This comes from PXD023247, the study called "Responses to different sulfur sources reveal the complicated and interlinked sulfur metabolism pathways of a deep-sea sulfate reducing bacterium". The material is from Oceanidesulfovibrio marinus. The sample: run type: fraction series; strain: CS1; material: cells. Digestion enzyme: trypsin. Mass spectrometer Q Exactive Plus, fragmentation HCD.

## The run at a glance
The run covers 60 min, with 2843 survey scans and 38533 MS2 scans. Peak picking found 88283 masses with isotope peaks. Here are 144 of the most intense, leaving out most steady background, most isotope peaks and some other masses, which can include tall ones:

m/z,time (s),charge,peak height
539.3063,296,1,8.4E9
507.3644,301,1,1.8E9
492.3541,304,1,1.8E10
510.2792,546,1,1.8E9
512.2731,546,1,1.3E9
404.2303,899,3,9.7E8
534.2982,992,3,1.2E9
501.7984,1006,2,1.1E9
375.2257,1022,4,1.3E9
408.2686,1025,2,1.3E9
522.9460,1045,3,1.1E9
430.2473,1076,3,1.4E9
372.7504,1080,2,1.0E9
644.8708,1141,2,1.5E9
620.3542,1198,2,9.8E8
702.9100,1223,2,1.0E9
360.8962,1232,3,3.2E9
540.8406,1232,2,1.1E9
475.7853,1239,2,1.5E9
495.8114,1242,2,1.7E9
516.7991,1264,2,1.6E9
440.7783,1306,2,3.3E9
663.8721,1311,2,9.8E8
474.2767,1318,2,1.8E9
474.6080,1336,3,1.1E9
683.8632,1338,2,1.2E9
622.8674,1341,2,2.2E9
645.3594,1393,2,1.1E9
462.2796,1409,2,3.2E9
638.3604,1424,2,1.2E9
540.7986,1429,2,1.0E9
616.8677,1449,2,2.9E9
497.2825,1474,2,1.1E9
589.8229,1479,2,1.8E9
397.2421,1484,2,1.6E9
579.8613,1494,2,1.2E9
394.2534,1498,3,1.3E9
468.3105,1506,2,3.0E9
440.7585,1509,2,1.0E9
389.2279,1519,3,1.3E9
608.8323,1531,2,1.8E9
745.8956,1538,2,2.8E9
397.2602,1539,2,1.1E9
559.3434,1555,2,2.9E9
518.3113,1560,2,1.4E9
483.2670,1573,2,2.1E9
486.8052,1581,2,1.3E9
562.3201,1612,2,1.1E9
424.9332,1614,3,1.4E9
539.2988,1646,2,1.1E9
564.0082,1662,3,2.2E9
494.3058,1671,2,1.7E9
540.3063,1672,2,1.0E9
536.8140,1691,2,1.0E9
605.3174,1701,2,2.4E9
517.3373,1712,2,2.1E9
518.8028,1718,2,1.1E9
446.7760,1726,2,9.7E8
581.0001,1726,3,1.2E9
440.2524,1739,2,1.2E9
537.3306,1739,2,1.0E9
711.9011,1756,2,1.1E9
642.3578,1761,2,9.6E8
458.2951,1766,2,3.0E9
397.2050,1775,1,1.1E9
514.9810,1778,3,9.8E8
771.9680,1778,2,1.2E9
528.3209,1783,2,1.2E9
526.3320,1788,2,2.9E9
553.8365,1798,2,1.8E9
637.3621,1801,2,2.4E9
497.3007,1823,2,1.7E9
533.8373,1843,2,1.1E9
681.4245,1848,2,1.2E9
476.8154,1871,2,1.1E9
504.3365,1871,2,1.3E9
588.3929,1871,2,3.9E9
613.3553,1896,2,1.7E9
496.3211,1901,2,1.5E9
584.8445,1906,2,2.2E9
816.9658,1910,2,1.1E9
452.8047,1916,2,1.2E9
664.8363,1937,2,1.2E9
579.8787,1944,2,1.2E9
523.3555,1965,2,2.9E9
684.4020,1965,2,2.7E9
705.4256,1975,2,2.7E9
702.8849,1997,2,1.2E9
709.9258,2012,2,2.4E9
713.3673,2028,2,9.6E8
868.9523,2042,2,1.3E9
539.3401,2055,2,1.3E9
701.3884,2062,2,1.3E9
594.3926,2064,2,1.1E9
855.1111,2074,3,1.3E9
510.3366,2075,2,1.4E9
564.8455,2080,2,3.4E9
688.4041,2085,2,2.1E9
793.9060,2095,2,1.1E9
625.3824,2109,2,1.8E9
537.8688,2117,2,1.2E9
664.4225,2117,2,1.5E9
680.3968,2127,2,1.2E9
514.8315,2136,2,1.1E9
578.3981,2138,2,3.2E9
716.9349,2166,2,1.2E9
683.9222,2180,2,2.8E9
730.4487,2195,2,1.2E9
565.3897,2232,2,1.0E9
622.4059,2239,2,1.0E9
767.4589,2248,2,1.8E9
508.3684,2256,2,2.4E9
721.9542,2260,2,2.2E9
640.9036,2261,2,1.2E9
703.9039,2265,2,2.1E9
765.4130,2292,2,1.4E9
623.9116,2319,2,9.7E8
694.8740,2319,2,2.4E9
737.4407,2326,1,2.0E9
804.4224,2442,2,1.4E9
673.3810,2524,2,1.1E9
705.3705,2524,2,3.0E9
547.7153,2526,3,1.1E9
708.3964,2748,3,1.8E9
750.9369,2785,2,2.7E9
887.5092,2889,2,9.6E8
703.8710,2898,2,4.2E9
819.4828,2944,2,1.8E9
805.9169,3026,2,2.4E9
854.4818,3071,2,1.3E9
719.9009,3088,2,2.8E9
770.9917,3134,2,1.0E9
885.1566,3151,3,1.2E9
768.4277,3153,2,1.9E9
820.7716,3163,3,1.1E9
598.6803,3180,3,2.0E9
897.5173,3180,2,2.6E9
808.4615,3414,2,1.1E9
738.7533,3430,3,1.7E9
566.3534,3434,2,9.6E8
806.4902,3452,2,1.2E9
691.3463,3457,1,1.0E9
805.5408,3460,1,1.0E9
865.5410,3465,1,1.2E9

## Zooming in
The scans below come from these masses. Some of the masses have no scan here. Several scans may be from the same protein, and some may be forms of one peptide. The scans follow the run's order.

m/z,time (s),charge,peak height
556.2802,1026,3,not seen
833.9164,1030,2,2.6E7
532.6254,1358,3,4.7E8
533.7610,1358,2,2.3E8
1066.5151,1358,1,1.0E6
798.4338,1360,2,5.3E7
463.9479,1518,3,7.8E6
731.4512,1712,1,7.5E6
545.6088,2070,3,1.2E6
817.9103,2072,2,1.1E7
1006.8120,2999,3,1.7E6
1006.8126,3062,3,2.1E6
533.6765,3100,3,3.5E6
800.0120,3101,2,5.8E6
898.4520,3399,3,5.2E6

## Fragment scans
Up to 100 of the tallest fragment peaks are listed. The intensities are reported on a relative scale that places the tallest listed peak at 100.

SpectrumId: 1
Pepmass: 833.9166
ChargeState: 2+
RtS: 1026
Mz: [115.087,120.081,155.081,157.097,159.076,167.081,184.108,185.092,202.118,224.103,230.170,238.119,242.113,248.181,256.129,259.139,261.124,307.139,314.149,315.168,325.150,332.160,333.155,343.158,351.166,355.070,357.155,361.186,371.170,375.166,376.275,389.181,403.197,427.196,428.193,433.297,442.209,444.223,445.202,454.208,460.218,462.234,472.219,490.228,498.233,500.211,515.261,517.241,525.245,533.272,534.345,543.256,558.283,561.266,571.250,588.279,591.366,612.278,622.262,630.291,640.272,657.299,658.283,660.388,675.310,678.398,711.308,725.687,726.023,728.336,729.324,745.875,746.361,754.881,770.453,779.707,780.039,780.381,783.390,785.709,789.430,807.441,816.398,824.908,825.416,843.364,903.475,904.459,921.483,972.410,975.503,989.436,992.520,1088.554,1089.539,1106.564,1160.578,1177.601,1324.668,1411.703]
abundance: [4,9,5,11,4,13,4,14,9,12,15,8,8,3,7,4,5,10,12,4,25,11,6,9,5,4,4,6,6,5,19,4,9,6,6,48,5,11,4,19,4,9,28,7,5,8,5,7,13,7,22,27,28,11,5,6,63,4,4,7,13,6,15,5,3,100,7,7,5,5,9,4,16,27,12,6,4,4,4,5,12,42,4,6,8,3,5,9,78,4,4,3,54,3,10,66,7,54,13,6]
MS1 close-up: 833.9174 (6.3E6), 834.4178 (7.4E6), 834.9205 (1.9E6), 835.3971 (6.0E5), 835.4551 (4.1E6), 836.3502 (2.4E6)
Best match: TGPSFANANESGTGK[TMT6plex]
Posterior probability: 0.99
Other contenders: n/a
From: ABC transporter substrate-binding protein (DQK91_19555, A0A6P1ZEQ2)
Peak labels: Imm-F 120.081, internal-GP 155.081, internal-PS-CO 157.097, b2+ 159.076, internal-PS-H2O 167.081, internal-PS 185.092, internal-GPS-H2O 224.103, cleaved tag 230.170, b3-H2O+ 238.119, internal-GPS 242.113, b3+ 256.129, internal-PSF-H2O 314.149, a4+ 315.168, b4-H2O+ 325.150, internal-PSF 332.160, internal-FAN 333.155, b4+ 343.158, internal-ANAN 371.170, y1+ 376.275, internal-GPSF 389.181, internal-PSFA 403.197, y2+ 433.297, a5+ 462.234, b5-H2O+ 472.219, b5+ 490.228, internal-PSFAN 517.241, a6+ 533.272, y3+ 534.345, b6-H2O+ 543.256, b6+ 561.266, internal-PSFANA 588.279, y4+ 591.366, b7-H2O+ 657.299, b7-NH3+ 658.283, y5-H2O+ 660.388, b7+ 675.310, y5+ 678.398, b8-H2O+ 728.336, b8-NH3+ 729.324, y13-H2O++ 745.875, y13++ 754.881, y14++ 783.390, y6-H2O+ 789.430, y6+ 807.441, prec-H2O++ 824.908, prec-H2O++ M+1 825.416, b9-NH3+ 843.364, y7-H2O+ 903.475, y7-NH3+ 904.459, y7+ 921.483, b10-NH3+ 972.410, y8-NH3+ 975.503, b10+ 989.436, y8+ 992.520, y9-H2O+ 1088.554, y9-NH3+ 1089.539, y9+ 1106.564, y10-NH3+ 1160.578, y10+ 1177.601, y11+ 1324.668, y12+ 1411.703

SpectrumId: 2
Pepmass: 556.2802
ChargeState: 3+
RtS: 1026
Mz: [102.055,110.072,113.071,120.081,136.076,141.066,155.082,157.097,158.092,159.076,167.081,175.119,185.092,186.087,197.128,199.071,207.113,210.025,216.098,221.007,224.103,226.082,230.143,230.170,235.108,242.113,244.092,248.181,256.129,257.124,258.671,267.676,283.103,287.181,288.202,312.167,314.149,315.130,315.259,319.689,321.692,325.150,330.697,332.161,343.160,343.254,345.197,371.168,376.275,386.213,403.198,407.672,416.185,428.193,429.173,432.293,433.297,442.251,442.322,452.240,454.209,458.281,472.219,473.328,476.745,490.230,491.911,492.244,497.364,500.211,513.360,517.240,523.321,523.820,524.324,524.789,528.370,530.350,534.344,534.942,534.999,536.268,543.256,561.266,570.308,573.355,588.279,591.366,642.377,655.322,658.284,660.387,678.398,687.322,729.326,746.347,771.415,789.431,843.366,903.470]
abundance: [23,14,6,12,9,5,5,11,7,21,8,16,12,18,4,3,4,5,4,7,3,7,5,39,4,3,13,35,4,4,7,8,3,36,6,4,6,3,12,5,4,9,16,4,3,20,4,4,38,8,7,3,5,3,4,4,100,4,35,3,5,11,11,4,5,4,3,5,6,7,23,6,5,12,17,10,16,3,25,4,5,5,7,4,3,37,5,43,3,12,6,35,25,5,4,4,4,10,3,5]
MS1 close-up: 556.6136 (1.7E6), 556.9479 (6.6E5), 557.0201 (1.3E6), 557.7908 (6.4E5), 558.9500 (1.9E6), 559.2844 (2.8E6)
The same neutral mass as scan 1, at another charge and at about the same time. Recurring here: that scan's b4+, b5+, b6+, y1+, y2+, y3+, y4+ and y5+.
Best match: TGPSFANANESGTGK[TMT6plex]
Posterior probability: 0.99
Other contenders: n/a
From: ABC transporter substrate-binding protein (DQK91_19555, A0A6P1ZEQ2)
Peak labels: Imm-E 102.055, Imm-F 120.081, b2-H2O+ 141.066, internal-GP 155.082, internal-PS-CO 157.097, internal-AN-CO 158.092, b2+ 159.076, internal-PS-H2O 167.081, internal-PS 185.092, internal-AN 186.087, internal-SF-CO 207.113, internal-GTG 216.098, internal-GPS-H2O 224.103, internal-NE-H2O 226.082, cleaved tag 230.170, internal-SF 235.108, internal-GPS 242.113, internal-NE 244.092, b3+ 256.129, internal-ANA 257.124, y3-H2O++ 258.671, y3++ 267.676, y4-H2O++ 287.181, internal-PSF-H2O 314.149, internal-ANE 315.130, b4-H2O+ 325.150, y5-H2O++ 330.697, internal-PSF 332.161, b4+ 343.160, internal-ANAN 371.168, y1+ 376.275, internal-PSFA 403.198, internal-NANE 429.173, y2+ 433.297, y7-H2O++ 452.240, b5-H2O+ 472.219, b5+ 490.230, internal-PSFAN 517.240, y3+ 534.344, b6-H2O+ 543.256, b6+ 561.266, y4-H2O+ 573.355, internal-PSFANA 588.279, y4+ 591.366, b7-NH3+ 658.284, y5-H2O+ 660.387, y5+ 678.398, b8-NH3+ 729.326, b8+ 746.347, y6-H2O+ 789.431, b9-NH3+ 843.366, y7-H2O+ 903.470

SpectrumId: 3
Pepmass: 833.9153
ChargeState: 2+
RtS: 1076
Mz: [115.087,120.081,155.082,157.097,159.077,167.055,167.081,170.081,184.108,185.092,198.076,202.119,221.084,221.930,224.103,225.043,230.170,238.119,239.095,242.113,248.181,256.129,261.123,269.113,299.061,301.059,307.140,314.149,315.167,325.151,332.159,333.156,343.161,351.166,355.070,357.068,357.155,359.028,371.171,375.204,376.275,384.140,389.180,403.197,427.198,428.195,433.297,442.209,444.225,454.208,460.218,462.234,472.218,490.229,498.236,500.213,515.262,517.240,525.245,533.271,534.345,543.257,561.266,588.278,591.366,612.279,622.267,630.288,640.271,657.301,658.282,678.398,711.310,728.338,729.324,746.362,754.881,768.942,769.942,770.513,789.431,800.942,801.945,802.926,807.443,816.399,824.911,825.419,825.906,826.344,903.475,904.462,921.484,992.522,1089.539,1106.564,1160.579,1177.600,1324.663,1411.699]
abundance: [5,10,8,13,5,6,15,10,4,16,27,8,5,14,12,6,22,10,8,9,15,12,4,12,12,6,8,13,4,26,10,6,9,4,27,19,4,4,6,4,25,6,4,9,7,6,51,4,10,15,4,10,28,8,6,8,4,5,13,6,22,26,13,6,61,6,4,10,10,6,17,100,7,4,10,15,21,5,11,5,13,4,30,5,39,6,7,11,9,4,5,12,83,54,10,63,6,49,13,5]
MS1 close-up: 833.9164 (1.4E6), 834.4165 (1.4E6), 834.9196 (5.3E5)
Same precursor as scan 1. Shared peaks include that scan's y6+, y7+, y8+, y9+, y10+, y11+, y12+ and y13++.
Best match: TGPSFANANESGTGK[TMT6plex]
Posterior probability: 0.99
Other contenders: n/a
From: ABC transporter substrate-binding protein (DQK91_19555, A0A6P1ZEQ2)
Peak labels: Imm-F 120.081, internal-GP 155.082, internal-PS-CO 157.097, b2+ 159.077, internal-PS-H2O 167.081, internal-PS 185.092, internal-GPS-H2O 224.103, cleaved tag 230.170, b3-H2O+ 238.119, internal-GPS 242.113, b3+ 256.129, internal-PSF-H2O 314.149, a4+ 315.167, b4-H2O+ 325.151, internal-PSF 332.159, internal-FAN 333.156, b4+ 343.161, y1+ 376.275, internal-GPSF 389.180, internal-PSFA 403.197, y2+ 433.297, a5+ 462.234, b5-H2O+ 472.218, b5+ 490.229, internal-PSFAN 517.240, a6+ 533.271, y3+ 534.345, b6-H2O+ 543.257, b6+ 561.266, internal-PSFANA 588.278, y4+ 591.366, b7-H2O+ 657.301, b7-NH3+ 658.282, y5+ 678.398, b8-H2O+ 728.338, b8-NH3+ 729.324, y13++ 754.881, y6-H2O+ 789.431, y6+ 807.443, prec-H2O++ 824.911, prec-H2O++ M+1 825.419, y7-H2O+ 903.475, y7-NH3+ 904.462, y7+ 921.484, y8+ 992.522, y9-NH3+ 1089.539, y9+ 1106.564, y10-NH3+ 1160.579, y10+ 1177.600, y11+ 1324.663, y12+ 1411.699

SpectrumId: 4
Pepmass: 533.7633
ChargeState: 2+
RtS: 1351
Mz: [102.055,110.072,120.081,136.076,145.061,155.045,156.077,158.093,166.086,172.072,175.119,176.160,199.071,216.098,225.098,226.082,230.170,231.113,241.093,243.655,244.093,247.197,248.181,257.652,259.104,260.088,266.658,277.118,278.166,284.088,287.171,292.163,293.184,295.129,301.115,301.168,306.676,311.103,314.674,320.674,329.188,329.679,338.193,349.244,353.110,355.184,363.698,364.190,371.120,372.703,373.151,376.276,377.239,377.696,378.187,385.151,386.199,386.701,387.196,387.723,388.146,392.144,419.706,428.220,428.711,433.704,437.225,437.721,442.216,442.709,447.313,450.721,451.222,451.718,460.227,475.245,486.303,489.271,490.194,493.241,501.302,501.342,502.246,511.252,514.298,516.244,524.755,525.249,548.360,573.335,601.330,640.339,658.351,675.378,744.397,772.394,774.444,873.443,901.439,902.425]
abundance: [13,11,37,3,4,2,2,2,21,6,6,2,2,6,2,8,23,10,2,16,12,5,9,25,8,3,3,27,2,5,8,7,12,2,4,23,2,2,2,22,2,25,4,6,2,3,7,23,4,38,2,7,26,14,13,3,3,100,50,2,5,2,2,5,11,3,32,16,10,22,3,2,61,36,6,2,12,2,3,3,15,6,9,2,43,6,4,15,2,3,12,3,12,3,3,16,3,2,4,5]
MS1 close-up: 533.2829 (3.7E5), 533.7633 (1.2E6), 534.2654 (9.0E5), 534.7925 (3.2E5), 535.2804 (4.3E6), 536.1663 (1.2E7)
Best match: [TMT6plex]-FHSGNEF
Posterior probability: 0.95
Other contenders: n/a
From: ABC transporter substrate-binding protein (DQK91_19555, A0A6P1ZEQ2)
Peak labels: Imm-E 102.055, Imm-H 110.072, Imm-F 120.081, internal-SG 145.061, y1+ 166.086, internal-GN 172.072, internal-NE-CO 216.098, internal-HS 225.098, internal-NE-H2O 226.082, cleaved tag 230.170, internal-SGN-H2O 241.093, internal-NE 244.093, internal-SGN 259.104, y2-H2O+ 277.118, y2+ 295.129, internal-GNE 301.115, b4-H2O++ 320.674, b4++ 329.679, a1+ 349.244, b1+ 377.239, b5-H2O++ 377.696, b5-NH3++ 378.187, b5++ 386.701, internal-SGNE 388.146, y3-NH3+ 392.144, b6-H2O++ 442.216, b6-NH3++ 442.709, b6++ 451.222, a2+ 486.303, b2+ 514.298, prec-H2O++ 524.755, prec-NH3++ 525.249, a3+ 573.335, b3+ 601.330, b4-H2O+ 640.339, b4+ 658.351, a5+ 744.397, b5+ 772.394, a6+ 873.443, b6+ 901.439

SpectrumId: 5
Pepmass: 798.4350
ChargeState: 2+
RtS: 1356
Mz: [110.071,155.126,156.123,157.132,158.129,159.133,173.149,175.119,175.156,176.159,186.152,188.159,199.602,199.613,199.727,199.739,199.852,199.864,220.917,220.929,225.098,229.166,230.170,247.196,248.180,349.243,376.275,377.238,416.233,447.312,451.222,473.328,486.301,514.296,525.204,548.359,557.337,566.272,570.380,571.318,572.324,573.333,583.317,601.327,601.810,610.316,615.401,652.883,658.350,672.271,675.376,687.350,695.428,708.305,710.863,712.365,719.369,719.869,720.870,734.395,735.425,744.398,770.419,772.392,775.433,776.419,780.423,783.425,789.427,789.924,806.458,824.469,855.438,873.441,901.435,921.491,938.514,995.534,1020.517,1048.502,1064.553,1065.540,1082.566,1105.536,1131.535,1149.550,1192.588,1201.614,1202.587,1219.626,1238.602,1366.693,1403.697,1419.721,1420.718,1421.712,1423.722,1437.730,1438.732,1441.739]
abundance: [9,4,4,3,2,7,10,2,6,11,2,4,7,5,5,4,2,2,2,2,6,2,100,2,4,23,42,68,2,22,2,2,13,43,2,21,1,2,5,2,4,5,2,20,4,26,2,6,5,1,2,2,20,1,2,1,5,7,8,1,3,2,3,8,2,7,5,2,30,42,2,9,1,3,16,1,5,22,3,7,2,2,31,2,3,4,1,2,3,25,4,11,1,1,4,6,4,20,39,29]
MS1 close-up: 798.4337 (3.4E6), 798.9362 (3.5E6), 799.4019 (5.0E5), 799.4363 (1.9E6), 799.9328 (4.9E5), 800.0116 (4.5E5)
Against scan 4, this peptide measures about 529.34 Da heavier. The two peak together, so the shorter may have broken off the longer in the ion source. Recurring here: that scan's b1+, b2+, b3+, b4+, b5+, b6+ and b6++. Shifted by that mass: scan 4's y1+ to 695.428 (y4+ here), y2+ to 824.469 (y5+ here).
Best match: [TMT6plex]-FHSGNEFTAK[TMT6plex]
Posterior probability: 0.99
Other contenders: n/a
From: ABC transporter substrate-binding protein (DQK91_19555, A0A6P1ZEQ2)
Peak labels: Imm-H 110.071, internal-HS 225.098, cleaved tag 230.170, a1+ 349.243, y1+ 376.275, b1+ 377.238, y2+ 447.312, b6++ 451.222, a2+ 486.301, b2+ 514.296, y3+ 548.359, b8-H2O++ 566.272, a3+ 573.333, b3-H2O+ 583.317, b3+ 601.327, y9++ 610.316, b4+ 658.350, y4+ 695.428, a5+ 744.398, b5+ 772.392, prec-H2O++ 789.427, prec-NH3++ 789.924, y5-H2O+ 806.458, y5+ 824.469, a6+ 873.441, b6+ 901.435, y6-NH3+ 921.491, y6+ 938.514, y7+ 995.534, b7+ 1048.502, y8-H2O+ 1064.553, y8-NH3+ 1065.540, y8+ 1082.566, b8-H2O+ 1131.535, b8+ 1149.550, y9-H2O+ 1201.614, b9-H2O+ 1202.587, y9+ 1219.626

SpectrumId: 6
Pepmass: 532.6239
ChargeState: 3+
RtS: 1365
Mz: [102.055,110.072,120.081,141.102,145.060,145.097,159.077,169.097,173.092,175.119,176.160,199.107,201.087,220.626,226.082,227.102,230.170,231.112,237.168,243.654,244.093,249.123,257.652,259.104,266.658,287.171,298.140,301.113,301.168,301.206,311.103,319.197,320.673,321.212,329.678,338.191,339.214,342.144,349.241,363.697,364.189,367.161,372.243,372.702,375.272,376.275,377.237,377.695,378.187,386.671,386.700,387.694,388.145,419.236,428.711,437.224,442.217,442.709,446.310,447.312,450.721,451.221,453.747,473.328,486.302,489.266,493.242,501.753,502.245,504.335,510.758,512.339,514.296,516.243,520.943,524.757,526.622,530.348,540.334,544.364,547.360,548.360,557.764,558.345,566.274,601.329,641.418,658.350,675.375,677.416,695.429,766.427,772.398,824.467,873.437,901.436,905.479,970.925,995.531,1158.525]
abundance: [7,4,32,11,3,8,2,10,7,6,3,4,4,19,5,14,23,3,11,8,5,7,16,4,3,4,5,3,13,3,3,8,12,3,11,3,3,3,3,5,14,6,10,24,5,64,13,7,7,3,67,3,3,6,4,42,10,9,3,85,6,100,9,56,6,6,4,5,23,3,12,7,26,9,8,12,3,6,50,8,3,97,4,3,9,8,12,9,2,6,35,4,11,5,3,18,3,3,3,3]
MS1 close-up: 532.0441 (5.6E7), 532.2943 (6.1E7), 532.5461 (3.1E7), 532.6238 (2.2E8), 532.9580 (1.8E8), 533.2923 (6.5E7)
The same neutral mass as scan 5, at another charge and at about the same time. Recurring here: scan 5's b6+, b6++, y1+, y2+, y3+, y4+, y5+ and y7+.
Best match: [TMT6plex]-FHSGNEFTAK[TMT6plex]
Posterior probability: 0.99
Other contenders: n/a
From: ABC transporter substrate-binding protein (DQK91_19555, A0A6P1ZEQ2)
Peak labels: Imm-E 102.055, Imm-H 110.072, Imm-F 120.081, internal-SG 145.060, internal-TA-CO 145.097, internal-TA 173.092, internal-NE-H2O 226.082, cleaved tag 230.170, internal-FT-H2O 231.112, internal-NE 244.093, internal-FT 249.123, b2++ 257.652, internal-SGN 259.104, internal-GNE 301.113, b3++ 301.168, b4-H2O++ 320.673, b4++ 329.678, y4-H2O++ 339.214, a1+ 349.241, y1+ 376.275, b1+ 377.237, b5-H2O++ 377.695, b5-NH3++ 378.187, b5++ 386.700, internal-SGNE 388.145, b6-H2O++ 442.217, b6-NH3++ 442.709, y2+ 447.312, b6++ 451.221, a2+ 486.302, y7-H2O++ 489.266, b2+ 514.296, b7-NH3++ 516.243, b7++ 524.757, prec-H2O+++ 526.622, y3-H2O+ 530.348, y3+ 548.360, b8-H2O++ 566.274, b3+ 601.329, b4+ 658.350, y4-H2O+ 677.416, y4+ 695.429, b5+ 772.398, y5+ 824.467, a6+ 873.437, b6+ 901.436, y7+ 995.531
Further peaks fit a co-eluting peptide: [TMT6plex]-AAPAPEASASTAETPAPK[TMT6plex]/4 at m/z 532.04, with b2+ 372.243, y2+ 473.328, b4+ 540.334, y3+ 544.364, y4+ 641.418, b6+ 766.427

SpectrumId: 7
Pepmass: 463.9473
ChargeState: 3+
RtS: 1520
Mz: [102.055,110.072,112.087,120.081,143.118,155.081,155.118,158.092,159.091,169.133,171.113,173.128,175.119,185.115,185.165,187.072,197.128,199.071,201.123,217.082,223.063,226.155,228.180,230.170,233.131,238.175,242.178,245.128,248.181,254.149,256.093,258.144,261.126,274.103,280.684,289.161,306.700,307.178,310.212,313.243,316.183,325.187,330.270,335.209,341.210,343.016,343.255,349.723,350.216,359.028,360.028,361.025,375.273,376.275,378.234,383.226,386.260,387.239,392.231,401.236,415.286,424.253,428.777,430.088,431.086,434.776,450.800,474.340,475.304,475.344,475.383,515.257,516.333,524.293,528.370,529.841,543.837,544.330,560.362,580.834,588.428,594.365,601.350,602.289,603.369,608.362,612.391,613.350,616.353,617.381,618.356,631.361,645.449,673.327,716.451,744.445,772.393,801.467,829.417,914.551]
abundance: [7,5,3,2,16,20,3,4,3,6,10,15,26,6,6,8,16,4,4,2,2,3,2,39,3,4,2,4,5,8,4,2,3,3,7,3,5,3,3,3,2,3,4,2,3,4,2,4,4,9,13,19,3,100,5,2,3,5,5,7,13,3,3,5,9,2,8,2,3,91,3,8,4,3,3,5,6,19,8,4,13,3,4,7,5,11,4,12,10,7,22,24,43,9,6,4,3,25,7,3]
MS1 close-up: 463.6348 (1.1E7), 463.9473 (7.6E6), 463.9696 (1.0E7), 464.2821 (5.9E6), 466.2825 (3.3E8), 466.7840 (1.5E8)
Best match: [TMT6plex]-LAEK[TMT6plex]WER
Posterior probability: 0.90
Other contenders: n/a
From: ABC transporter substrate-binding protein (DQK91_19555, A0A6P1ZEQ2)
Peak labels: Imm-E 102.055, Imm-R-NH3 112.087, y1-NH3+ 158.092, Imm-W 159.091, y1+ 175.119, cleaved tag 230.170, b1+ 343.255, y4++ 424.253, b4++ 450.800, y6++ 524.293, b5++ 543.837, b6++ 608.362

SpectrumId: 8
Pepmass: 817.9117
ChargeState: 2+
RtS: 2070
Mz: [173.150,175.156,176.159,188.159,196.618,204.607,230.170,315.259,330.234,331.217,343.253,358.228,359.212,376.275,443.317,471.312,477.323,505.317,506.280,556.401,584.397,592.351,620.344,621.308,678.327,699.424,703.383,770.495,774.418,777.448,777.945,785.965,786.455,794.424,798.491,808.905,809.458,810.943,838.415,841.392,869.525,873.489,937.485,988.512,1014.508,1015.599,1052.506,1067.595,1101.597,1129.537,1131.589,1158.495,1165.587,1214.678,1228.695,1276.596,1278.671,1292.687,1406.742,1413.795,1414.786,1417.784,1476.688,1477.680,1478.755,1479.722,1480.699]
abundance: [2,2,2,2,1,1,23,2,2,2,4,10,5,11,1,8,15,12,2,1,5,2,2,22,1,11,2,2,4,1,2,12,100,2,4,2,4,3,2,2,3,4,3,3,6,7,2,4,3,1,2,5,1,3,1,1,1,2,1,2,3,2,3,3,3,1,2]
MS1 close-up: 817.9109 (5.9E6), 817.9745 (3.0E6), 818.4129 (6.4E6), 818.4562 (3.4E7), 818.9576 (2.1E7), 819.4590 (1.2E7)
Best match: [TMT6plex]-EFDGYW[Oxidation]DTK[TMT6plex]
Posterior probability: 0.90
Other contenders: n/a
From: ABC transporter substrate-binding protein (DQK91_19555, A0A6P1ZEQ2)
Peak labels: cleaved tag 230.170, a1+ 331.217, b1+ 359.212, y1+ 376.275, y2+ 477.323, b2+ 506.280, y3+ 592.351, b3+ 621.308, b4+ 678.327, y4+ 794.424, prec-H2O++ 808.905, b5+ 841.392, y6+ 1014.508, y7+ 1129.537, b7+ 1158.495, y8+ 1276.596

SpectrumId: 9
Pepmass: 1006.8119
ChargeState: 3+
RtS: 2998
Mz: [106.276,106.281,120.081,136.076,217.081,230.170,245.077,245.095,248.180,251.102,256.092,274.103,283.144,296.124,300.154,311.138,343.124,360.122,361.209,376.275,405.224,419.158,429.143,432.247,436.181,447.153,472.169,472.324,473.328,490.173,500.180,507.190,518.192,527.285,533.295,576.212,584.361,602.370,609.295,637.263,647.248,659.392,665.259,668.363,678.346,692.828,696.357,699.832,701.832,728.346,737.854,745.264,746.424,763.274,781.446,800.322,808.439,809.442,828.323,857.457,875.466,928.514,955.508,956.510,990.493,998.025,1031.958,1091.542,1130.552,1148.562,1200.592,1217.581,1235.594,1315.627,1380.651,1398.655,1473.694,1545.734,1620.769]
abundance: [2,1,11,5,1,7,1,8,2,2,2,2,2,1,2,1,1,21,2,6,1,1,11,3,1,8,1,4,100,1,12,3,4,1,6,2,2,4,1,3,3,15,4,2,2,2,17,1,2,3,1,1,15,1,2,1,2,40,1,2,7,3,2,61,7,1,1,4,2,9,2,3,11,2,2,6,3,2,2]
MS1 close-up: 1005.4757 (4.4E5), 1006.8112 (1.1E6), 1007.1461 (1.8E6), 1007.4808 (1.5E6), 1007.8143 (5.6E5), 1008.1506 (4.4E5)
Best match: [TMT6plex]-MATYIFPM[Oxidation]DSAFYSGTDESGEPK[TMT6plex]
Posterior probability: 0.99
Other contenders: n/a
From: ABC transporter substrate-binding protein (DQK91_19555, A0A6P1ZEQ2)
Peak labels: Imm-F 120.081, Imm-Y 136.076, internal-TD 217.081, cleaved tag 230.170, internal-DE 245.077, internal-PM[Oxidation] 245.095, internal-YS 251.102, internal-DSA-H2O 256.092, internal-DSA 274.103, internal-FY-CO 283.144, internal-FY 311.138, internal-PM[Oxidation]D 360.122, b1+ 361.209, y1+ 376.275, b2+ 432.247, internal-PM[Oxidation]DS 447.153, y2+ 473.328, internal-FPM[Oxidation]D 507.190, internal-PM[Oxidation]DSA 518.192, b3+ 533.295, y3-H2O+ 584.361, y3+ 602.370, y10-H2O++ 609.295, y4+ 659.392, internal-PM[Oxidation]DSAF 665.259, a4+ 668.363, b4-H2O+ 678.346, b4+ 696.357, y11++ 699.832, y5+ 746.424, a5+ 781.446, b5+ 809.442, y6-H2O+ 857.457, y6+ 875.466, a6+ 928.514, b6+ 956.510, y7+ 990.493, y17++ 1031.958, y8+ 1091.542, y9-H2O+ 1130.552, y9+ 1148.562, b8+ 1200.592, y10-H2O+ 1217.581, y10+ 1235.594, b9+ 1315.627, y11-H2O+ 1380.651, y11+ 1398.655, b11+ 1473.694, y12+ 1545.734, b12+ 1620.769

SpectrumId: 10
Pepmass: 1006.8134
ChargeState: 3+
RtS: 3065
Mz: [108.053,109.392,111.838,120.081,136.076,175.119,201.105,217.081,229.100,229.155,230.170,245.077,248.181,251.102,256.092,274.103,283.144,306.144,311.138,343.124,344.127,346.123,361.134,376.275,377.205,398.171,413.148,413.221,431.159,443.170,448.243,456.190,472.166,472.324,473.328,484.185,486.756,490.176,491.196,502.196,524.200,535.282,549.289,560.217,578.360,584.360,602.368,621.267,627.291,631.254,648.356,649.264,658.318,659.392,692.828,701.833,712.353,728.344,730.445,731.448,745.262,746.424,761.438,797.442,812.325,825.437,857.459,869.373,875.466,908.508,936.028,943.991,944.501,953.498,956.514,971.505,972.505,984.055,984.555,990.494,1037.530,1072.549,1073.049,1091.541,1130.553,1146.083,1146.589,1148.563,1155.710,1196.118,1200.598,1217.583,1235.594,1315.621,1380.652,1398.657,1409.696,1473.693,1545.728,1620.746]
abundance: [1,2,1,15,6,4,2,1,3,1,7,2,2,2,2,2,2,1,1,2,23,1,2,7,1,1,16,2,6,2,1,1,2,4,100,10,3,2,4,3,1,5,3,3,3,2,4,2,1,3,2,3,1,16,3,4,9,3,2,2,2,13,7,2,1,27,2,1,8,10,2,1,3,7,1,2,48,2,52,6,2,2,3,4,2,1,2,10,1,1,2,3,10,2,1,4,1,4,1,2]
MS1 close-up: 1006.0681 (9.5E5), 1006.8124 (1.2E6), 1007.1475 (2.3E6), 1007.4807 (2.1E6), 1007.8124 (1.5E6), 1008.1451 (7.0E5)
The same precursor as scan 9. A modification may sit on another residue here, which would move the fragments between the two sites. Shared peaks include that scan's y5+, y6+, y7+, y8+, y9+, y10+, y11+ and y12+.
Best match: [TMT6plex]-M[Oxidation]ATYIFPMDSAFYSGTDESGEPK[TMT6plex]
Posterior probability: 0.99
Other contenders: n/a
From: ABC transporter substrate-binding protein (DQK91_19555, A0A6P1ZEQ2)
Peak labels: Imm-F 120.081, Imm-Y 136.076, internal-PM-CO 201.105, internal-TD 217.081, internal-PM 229.100, cleaved tag 230.170, internal-DE 245.077, internal-YS 251.102, internal-DSA-H2O 256.092, internal-DSA 274.103, internal-FY-CO 283.144, internal-SAF 306.144, internal-FY 311.138, internal-PMD 344.127, internal-TDE 346.123, internal-SGTD 361.134, y1+ 376.275, b1+ 377.205, internal-FYS 398.171, internal-PMDS 431.159, b2+ 448.243, y2+ 473.328, internal-FPMD 491.196, internal-PMDSA 502.196, b3+ 549.289, y3-H2O+ 584.360, y3+ 602.368, b4-CH4SO+ 648.356, internal-PMDSAF 649.264, y4+ 659.392, b4+ 712.353, y5+ 746.424, b5-CH4SO+ 761.438, a5+ 797.442, b5+ 825.437, y6-H2O+ 857.459, y6+ 875.466, b6-CH4SO+ 908.508, b6+ 972.505, y7+ 990.494, y8+ 1091.541, y9-H2O+ 1130.553, y9+ 1148.563, b8+ 1200.598, y10-H2O+ 1217.583, y10+ 1235.594, b9+ 1315.621, y11-H2O+ 1380.652, y11+ 1398.657, b11-CH4SO+ 1409.696, b11+ 1473.693, y12+ 1545.728

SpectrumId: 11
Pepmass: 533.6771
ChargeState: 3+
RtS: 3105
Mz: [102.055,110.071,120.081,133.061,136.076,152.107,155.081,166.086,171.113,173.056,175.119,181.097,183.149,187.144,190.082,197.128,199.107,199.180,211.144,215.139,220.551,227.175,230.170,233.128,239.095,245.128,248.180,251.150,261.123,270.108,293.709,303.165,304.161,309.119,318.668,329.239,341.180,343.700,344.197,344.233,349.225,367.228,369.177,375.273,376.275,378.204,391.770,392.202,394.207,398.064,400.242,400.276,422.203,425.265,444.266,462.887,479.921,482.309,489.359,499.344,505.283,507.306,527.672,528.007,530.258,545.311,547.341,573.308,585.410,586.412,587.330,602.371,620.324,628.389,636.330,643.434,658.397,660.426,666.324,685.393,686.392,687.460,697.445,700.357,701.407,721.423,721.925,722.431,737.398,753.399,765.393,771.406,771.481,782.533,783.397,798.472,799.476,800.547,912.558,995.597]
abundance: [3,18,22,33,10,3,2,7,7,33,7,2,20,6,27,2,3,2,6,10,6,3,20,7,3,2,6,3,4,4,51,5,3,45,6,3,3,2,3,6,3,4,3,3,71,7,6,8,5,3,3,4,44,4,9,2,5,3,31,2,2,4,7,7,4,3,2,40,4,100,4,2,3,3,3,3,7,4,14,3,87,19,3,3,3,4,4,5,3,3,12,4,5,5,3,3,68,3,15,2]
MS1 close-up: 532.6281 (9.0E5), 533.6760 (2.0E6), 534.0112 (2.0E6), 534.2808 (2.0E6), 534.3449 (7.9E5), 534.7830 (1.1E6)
Best match: [TMT6plex]-VDEIILTPIK[TMT6plex]
Posterior probability: 0.99
Other contenders: n/a
From: ABC transporter substrate-binding protein (DQK91_19555, A0A6P1ZEQ2)
Peak labels: Imm-E 102.055, internal-TP-CO 171.113, internal-TP-H2O 181.097, internal-PI-CO 183.149, internal-LT-CO 187.144, internal-LT-H2O 197.128, internal-TP 199.107, internal-II-CO 199.180, internal-PI 211.144, internal-LT 215.139, internal-II 227.175, cleaved tag 230.170, y3++ 293.709, b1+ 329.239, y4++ 344.233, y1+ 376.275, y5-H2O++ 391.770, b2+ 444.266, y2+ 489.359, prec-H2O+++ 527.672, prec-H2O+++ M+1 528.007, a3+ 545.311, b3+ 573.308, y3+ 586.412, a4+ 658.397, b4+ 686.392, y4+ 687.460, a5+ 771.481, y5-H2O+ 782.533, b5+ 799.476, y5+ 800.547, b6+ 912.558, b7-H2O+ 995.597

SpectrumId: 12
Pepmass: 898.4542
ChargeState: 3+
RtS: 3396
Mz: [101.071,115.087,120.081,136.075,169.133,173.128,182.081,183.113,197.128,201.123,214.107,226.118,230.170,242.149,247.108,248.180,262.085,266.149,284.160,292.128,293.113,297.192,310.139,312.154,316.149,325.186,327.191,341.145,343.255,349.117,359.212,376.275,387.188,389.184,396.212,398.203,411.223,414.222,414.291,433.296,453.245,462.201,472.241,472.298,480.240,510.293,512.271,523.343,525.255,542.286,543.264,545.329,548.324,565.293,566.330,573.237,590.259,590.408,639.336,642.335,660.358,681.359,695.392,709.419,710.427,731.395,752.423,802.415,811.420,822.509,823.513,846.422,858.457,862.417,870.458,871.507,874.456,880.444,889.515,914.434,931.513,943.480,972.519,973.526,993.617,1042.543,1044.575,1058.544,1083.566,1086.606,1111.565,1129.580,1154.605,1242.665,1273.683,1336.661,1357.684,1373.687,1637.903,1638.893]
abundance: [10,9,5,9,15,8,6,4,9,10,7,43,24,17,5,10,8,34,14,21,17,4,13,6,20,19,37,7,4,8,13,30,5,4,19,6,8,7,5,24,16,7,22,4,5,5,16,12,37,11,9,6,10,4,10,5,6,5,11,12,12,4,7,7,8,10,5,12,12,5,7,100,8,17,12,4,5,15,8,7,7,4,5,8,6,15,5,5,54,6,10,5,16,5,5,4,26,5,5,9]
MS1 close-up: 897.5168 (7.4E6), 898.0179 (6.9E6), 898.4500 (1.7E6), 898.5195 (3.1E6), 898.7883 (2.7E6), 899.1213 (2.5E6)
Best match: [TMT6plex]-LAMDADPVSLDPQVQLSGGM[Oxidation]LQY
Posterior probability: 0.95
Other contenders: n/a
From: ABC transporter substrate-binding protein (DQK91_19555, A0A6P1ZEQ2)
Peak labels: Imm-Q 101.071, Imm-Y 136.075, y1+ 182.081, cleaved tag 230.170, internal-GGM[Oxidation] 262.085, internal-PVS-H2O 266.149, internal-PVS 284.160, y2-H2O+ 292.128, y2-NH3+ 293.113, y2+ 310.139, internal-DPV 312.154, internal-SLD 316.149, internal-PQV 325.186, internal-DPQ 341.145, b1+ 343.255, internal-SGGM[Oxidation] 349.117, internal-M[Oxidation]LQ 389.184, b2+ 414.291, internal-PQVQ 453.245, internal-PVSLD 512.271, b3+ 545.329, internal-PQVQL 566.330, b4+ 660.358, b5+ 731.395, b6+ 846.422, b7+ 943.480, b8+ 1042.543, b9+ 1129.580, b10+ 1242.665, y12+ 1336.661, b11+ 1357.684

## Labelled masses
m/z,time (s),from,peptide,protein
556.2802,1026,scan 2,TGPSFANANESGTGK[TMT6plex],ABC transporter substrate-binding protein (A0A6P1ZEQ2)
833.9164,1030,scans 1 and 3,TGPSFANANESGTGK[TMT6plex],ABC transporter substrate-binding protein (A0A6P1ZEQ2)
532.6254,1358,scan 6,[TMT6plex]-FHSGNEFTAK[TMT6plex],ABC transporter substrate-binding protein (A0A6P1ZEQ2)
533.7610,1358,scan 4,[TMT6plex]-FHSGNEF,ABC transporter substrate-binding protein (A0A6P1ZEQ2)
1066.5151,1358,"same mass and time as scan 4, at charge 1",[TMT6plex]-FHSGNEF,ABC transporter substrate-binding protein (A0A6P1ZEQ2)
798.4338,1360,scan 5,[TMT6plex]-FHSGNEFTAK[TMT6plex],ABC transporter substrate-binding protein (A0A6P1ZEQ2)
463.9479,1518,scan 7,[TMT6plex]-LAEK[TMT6plex]WER,ABC transporter substrate-binding protein (A0A6P1ZEQ2)
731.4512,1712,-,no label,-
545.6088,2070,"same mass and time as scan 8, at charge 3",[TMT6plex]-EFDGYW[Oxidation]DTK[TMT6plex],ABC transporter substrate-binding protein (A0A6P1ZEQ2)
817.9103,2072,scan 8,[TMT6plex]-EFDGYW[Oxidation]DTK[TMT6plex],ABC transporter substrate-binding protein (A0A6P1ZEQ2)
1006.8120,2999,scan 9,[TMT6plex]-MATYIFPM[Oxidation]DSAFYSGTDESGEPK[TMT6plex],ABC transporter substrate-binding protein (A0A6P1ZEQ2)
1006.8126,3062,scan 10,[TMT6plex]-M[Oxidation]ATYIFPMDSAFYSGTDESGEPK[TMT6plex],ABC transporter substrate-binding protein (A0A6P1ZEQ2)
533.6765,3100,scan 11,[TMT6plex]-VDEIILTPIK[TMT6plex],ABC transporter substrate-binding protein (A0A6P1ZEQ2)
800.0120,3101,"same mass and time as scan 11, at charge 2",[TMT6plex]-VDEIILTPIK[TMT6plex],ABC transporter substrate-binding protein (A0A6P1ZEQ2)
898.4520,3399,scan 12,[TMT6plex]-LAMDADPVSLDPQVQLSGGM[Oxidation]LQY,ABC transporter substrate-binding protein (A0A6P1ZEQ2)

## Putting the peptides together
- Scans 1, 2, 3, 4, 5, 6, 7, 8, 9, 10, 11 and 12: 8 peptides of ABC transporter substrate-binding protein (DQK91_19555, A0A6P1ZEQ2). These scans cover residues 27-49, 70-76, 92-101, 148-170, 176-190, 206-214 and 219-228 of its 516 residues.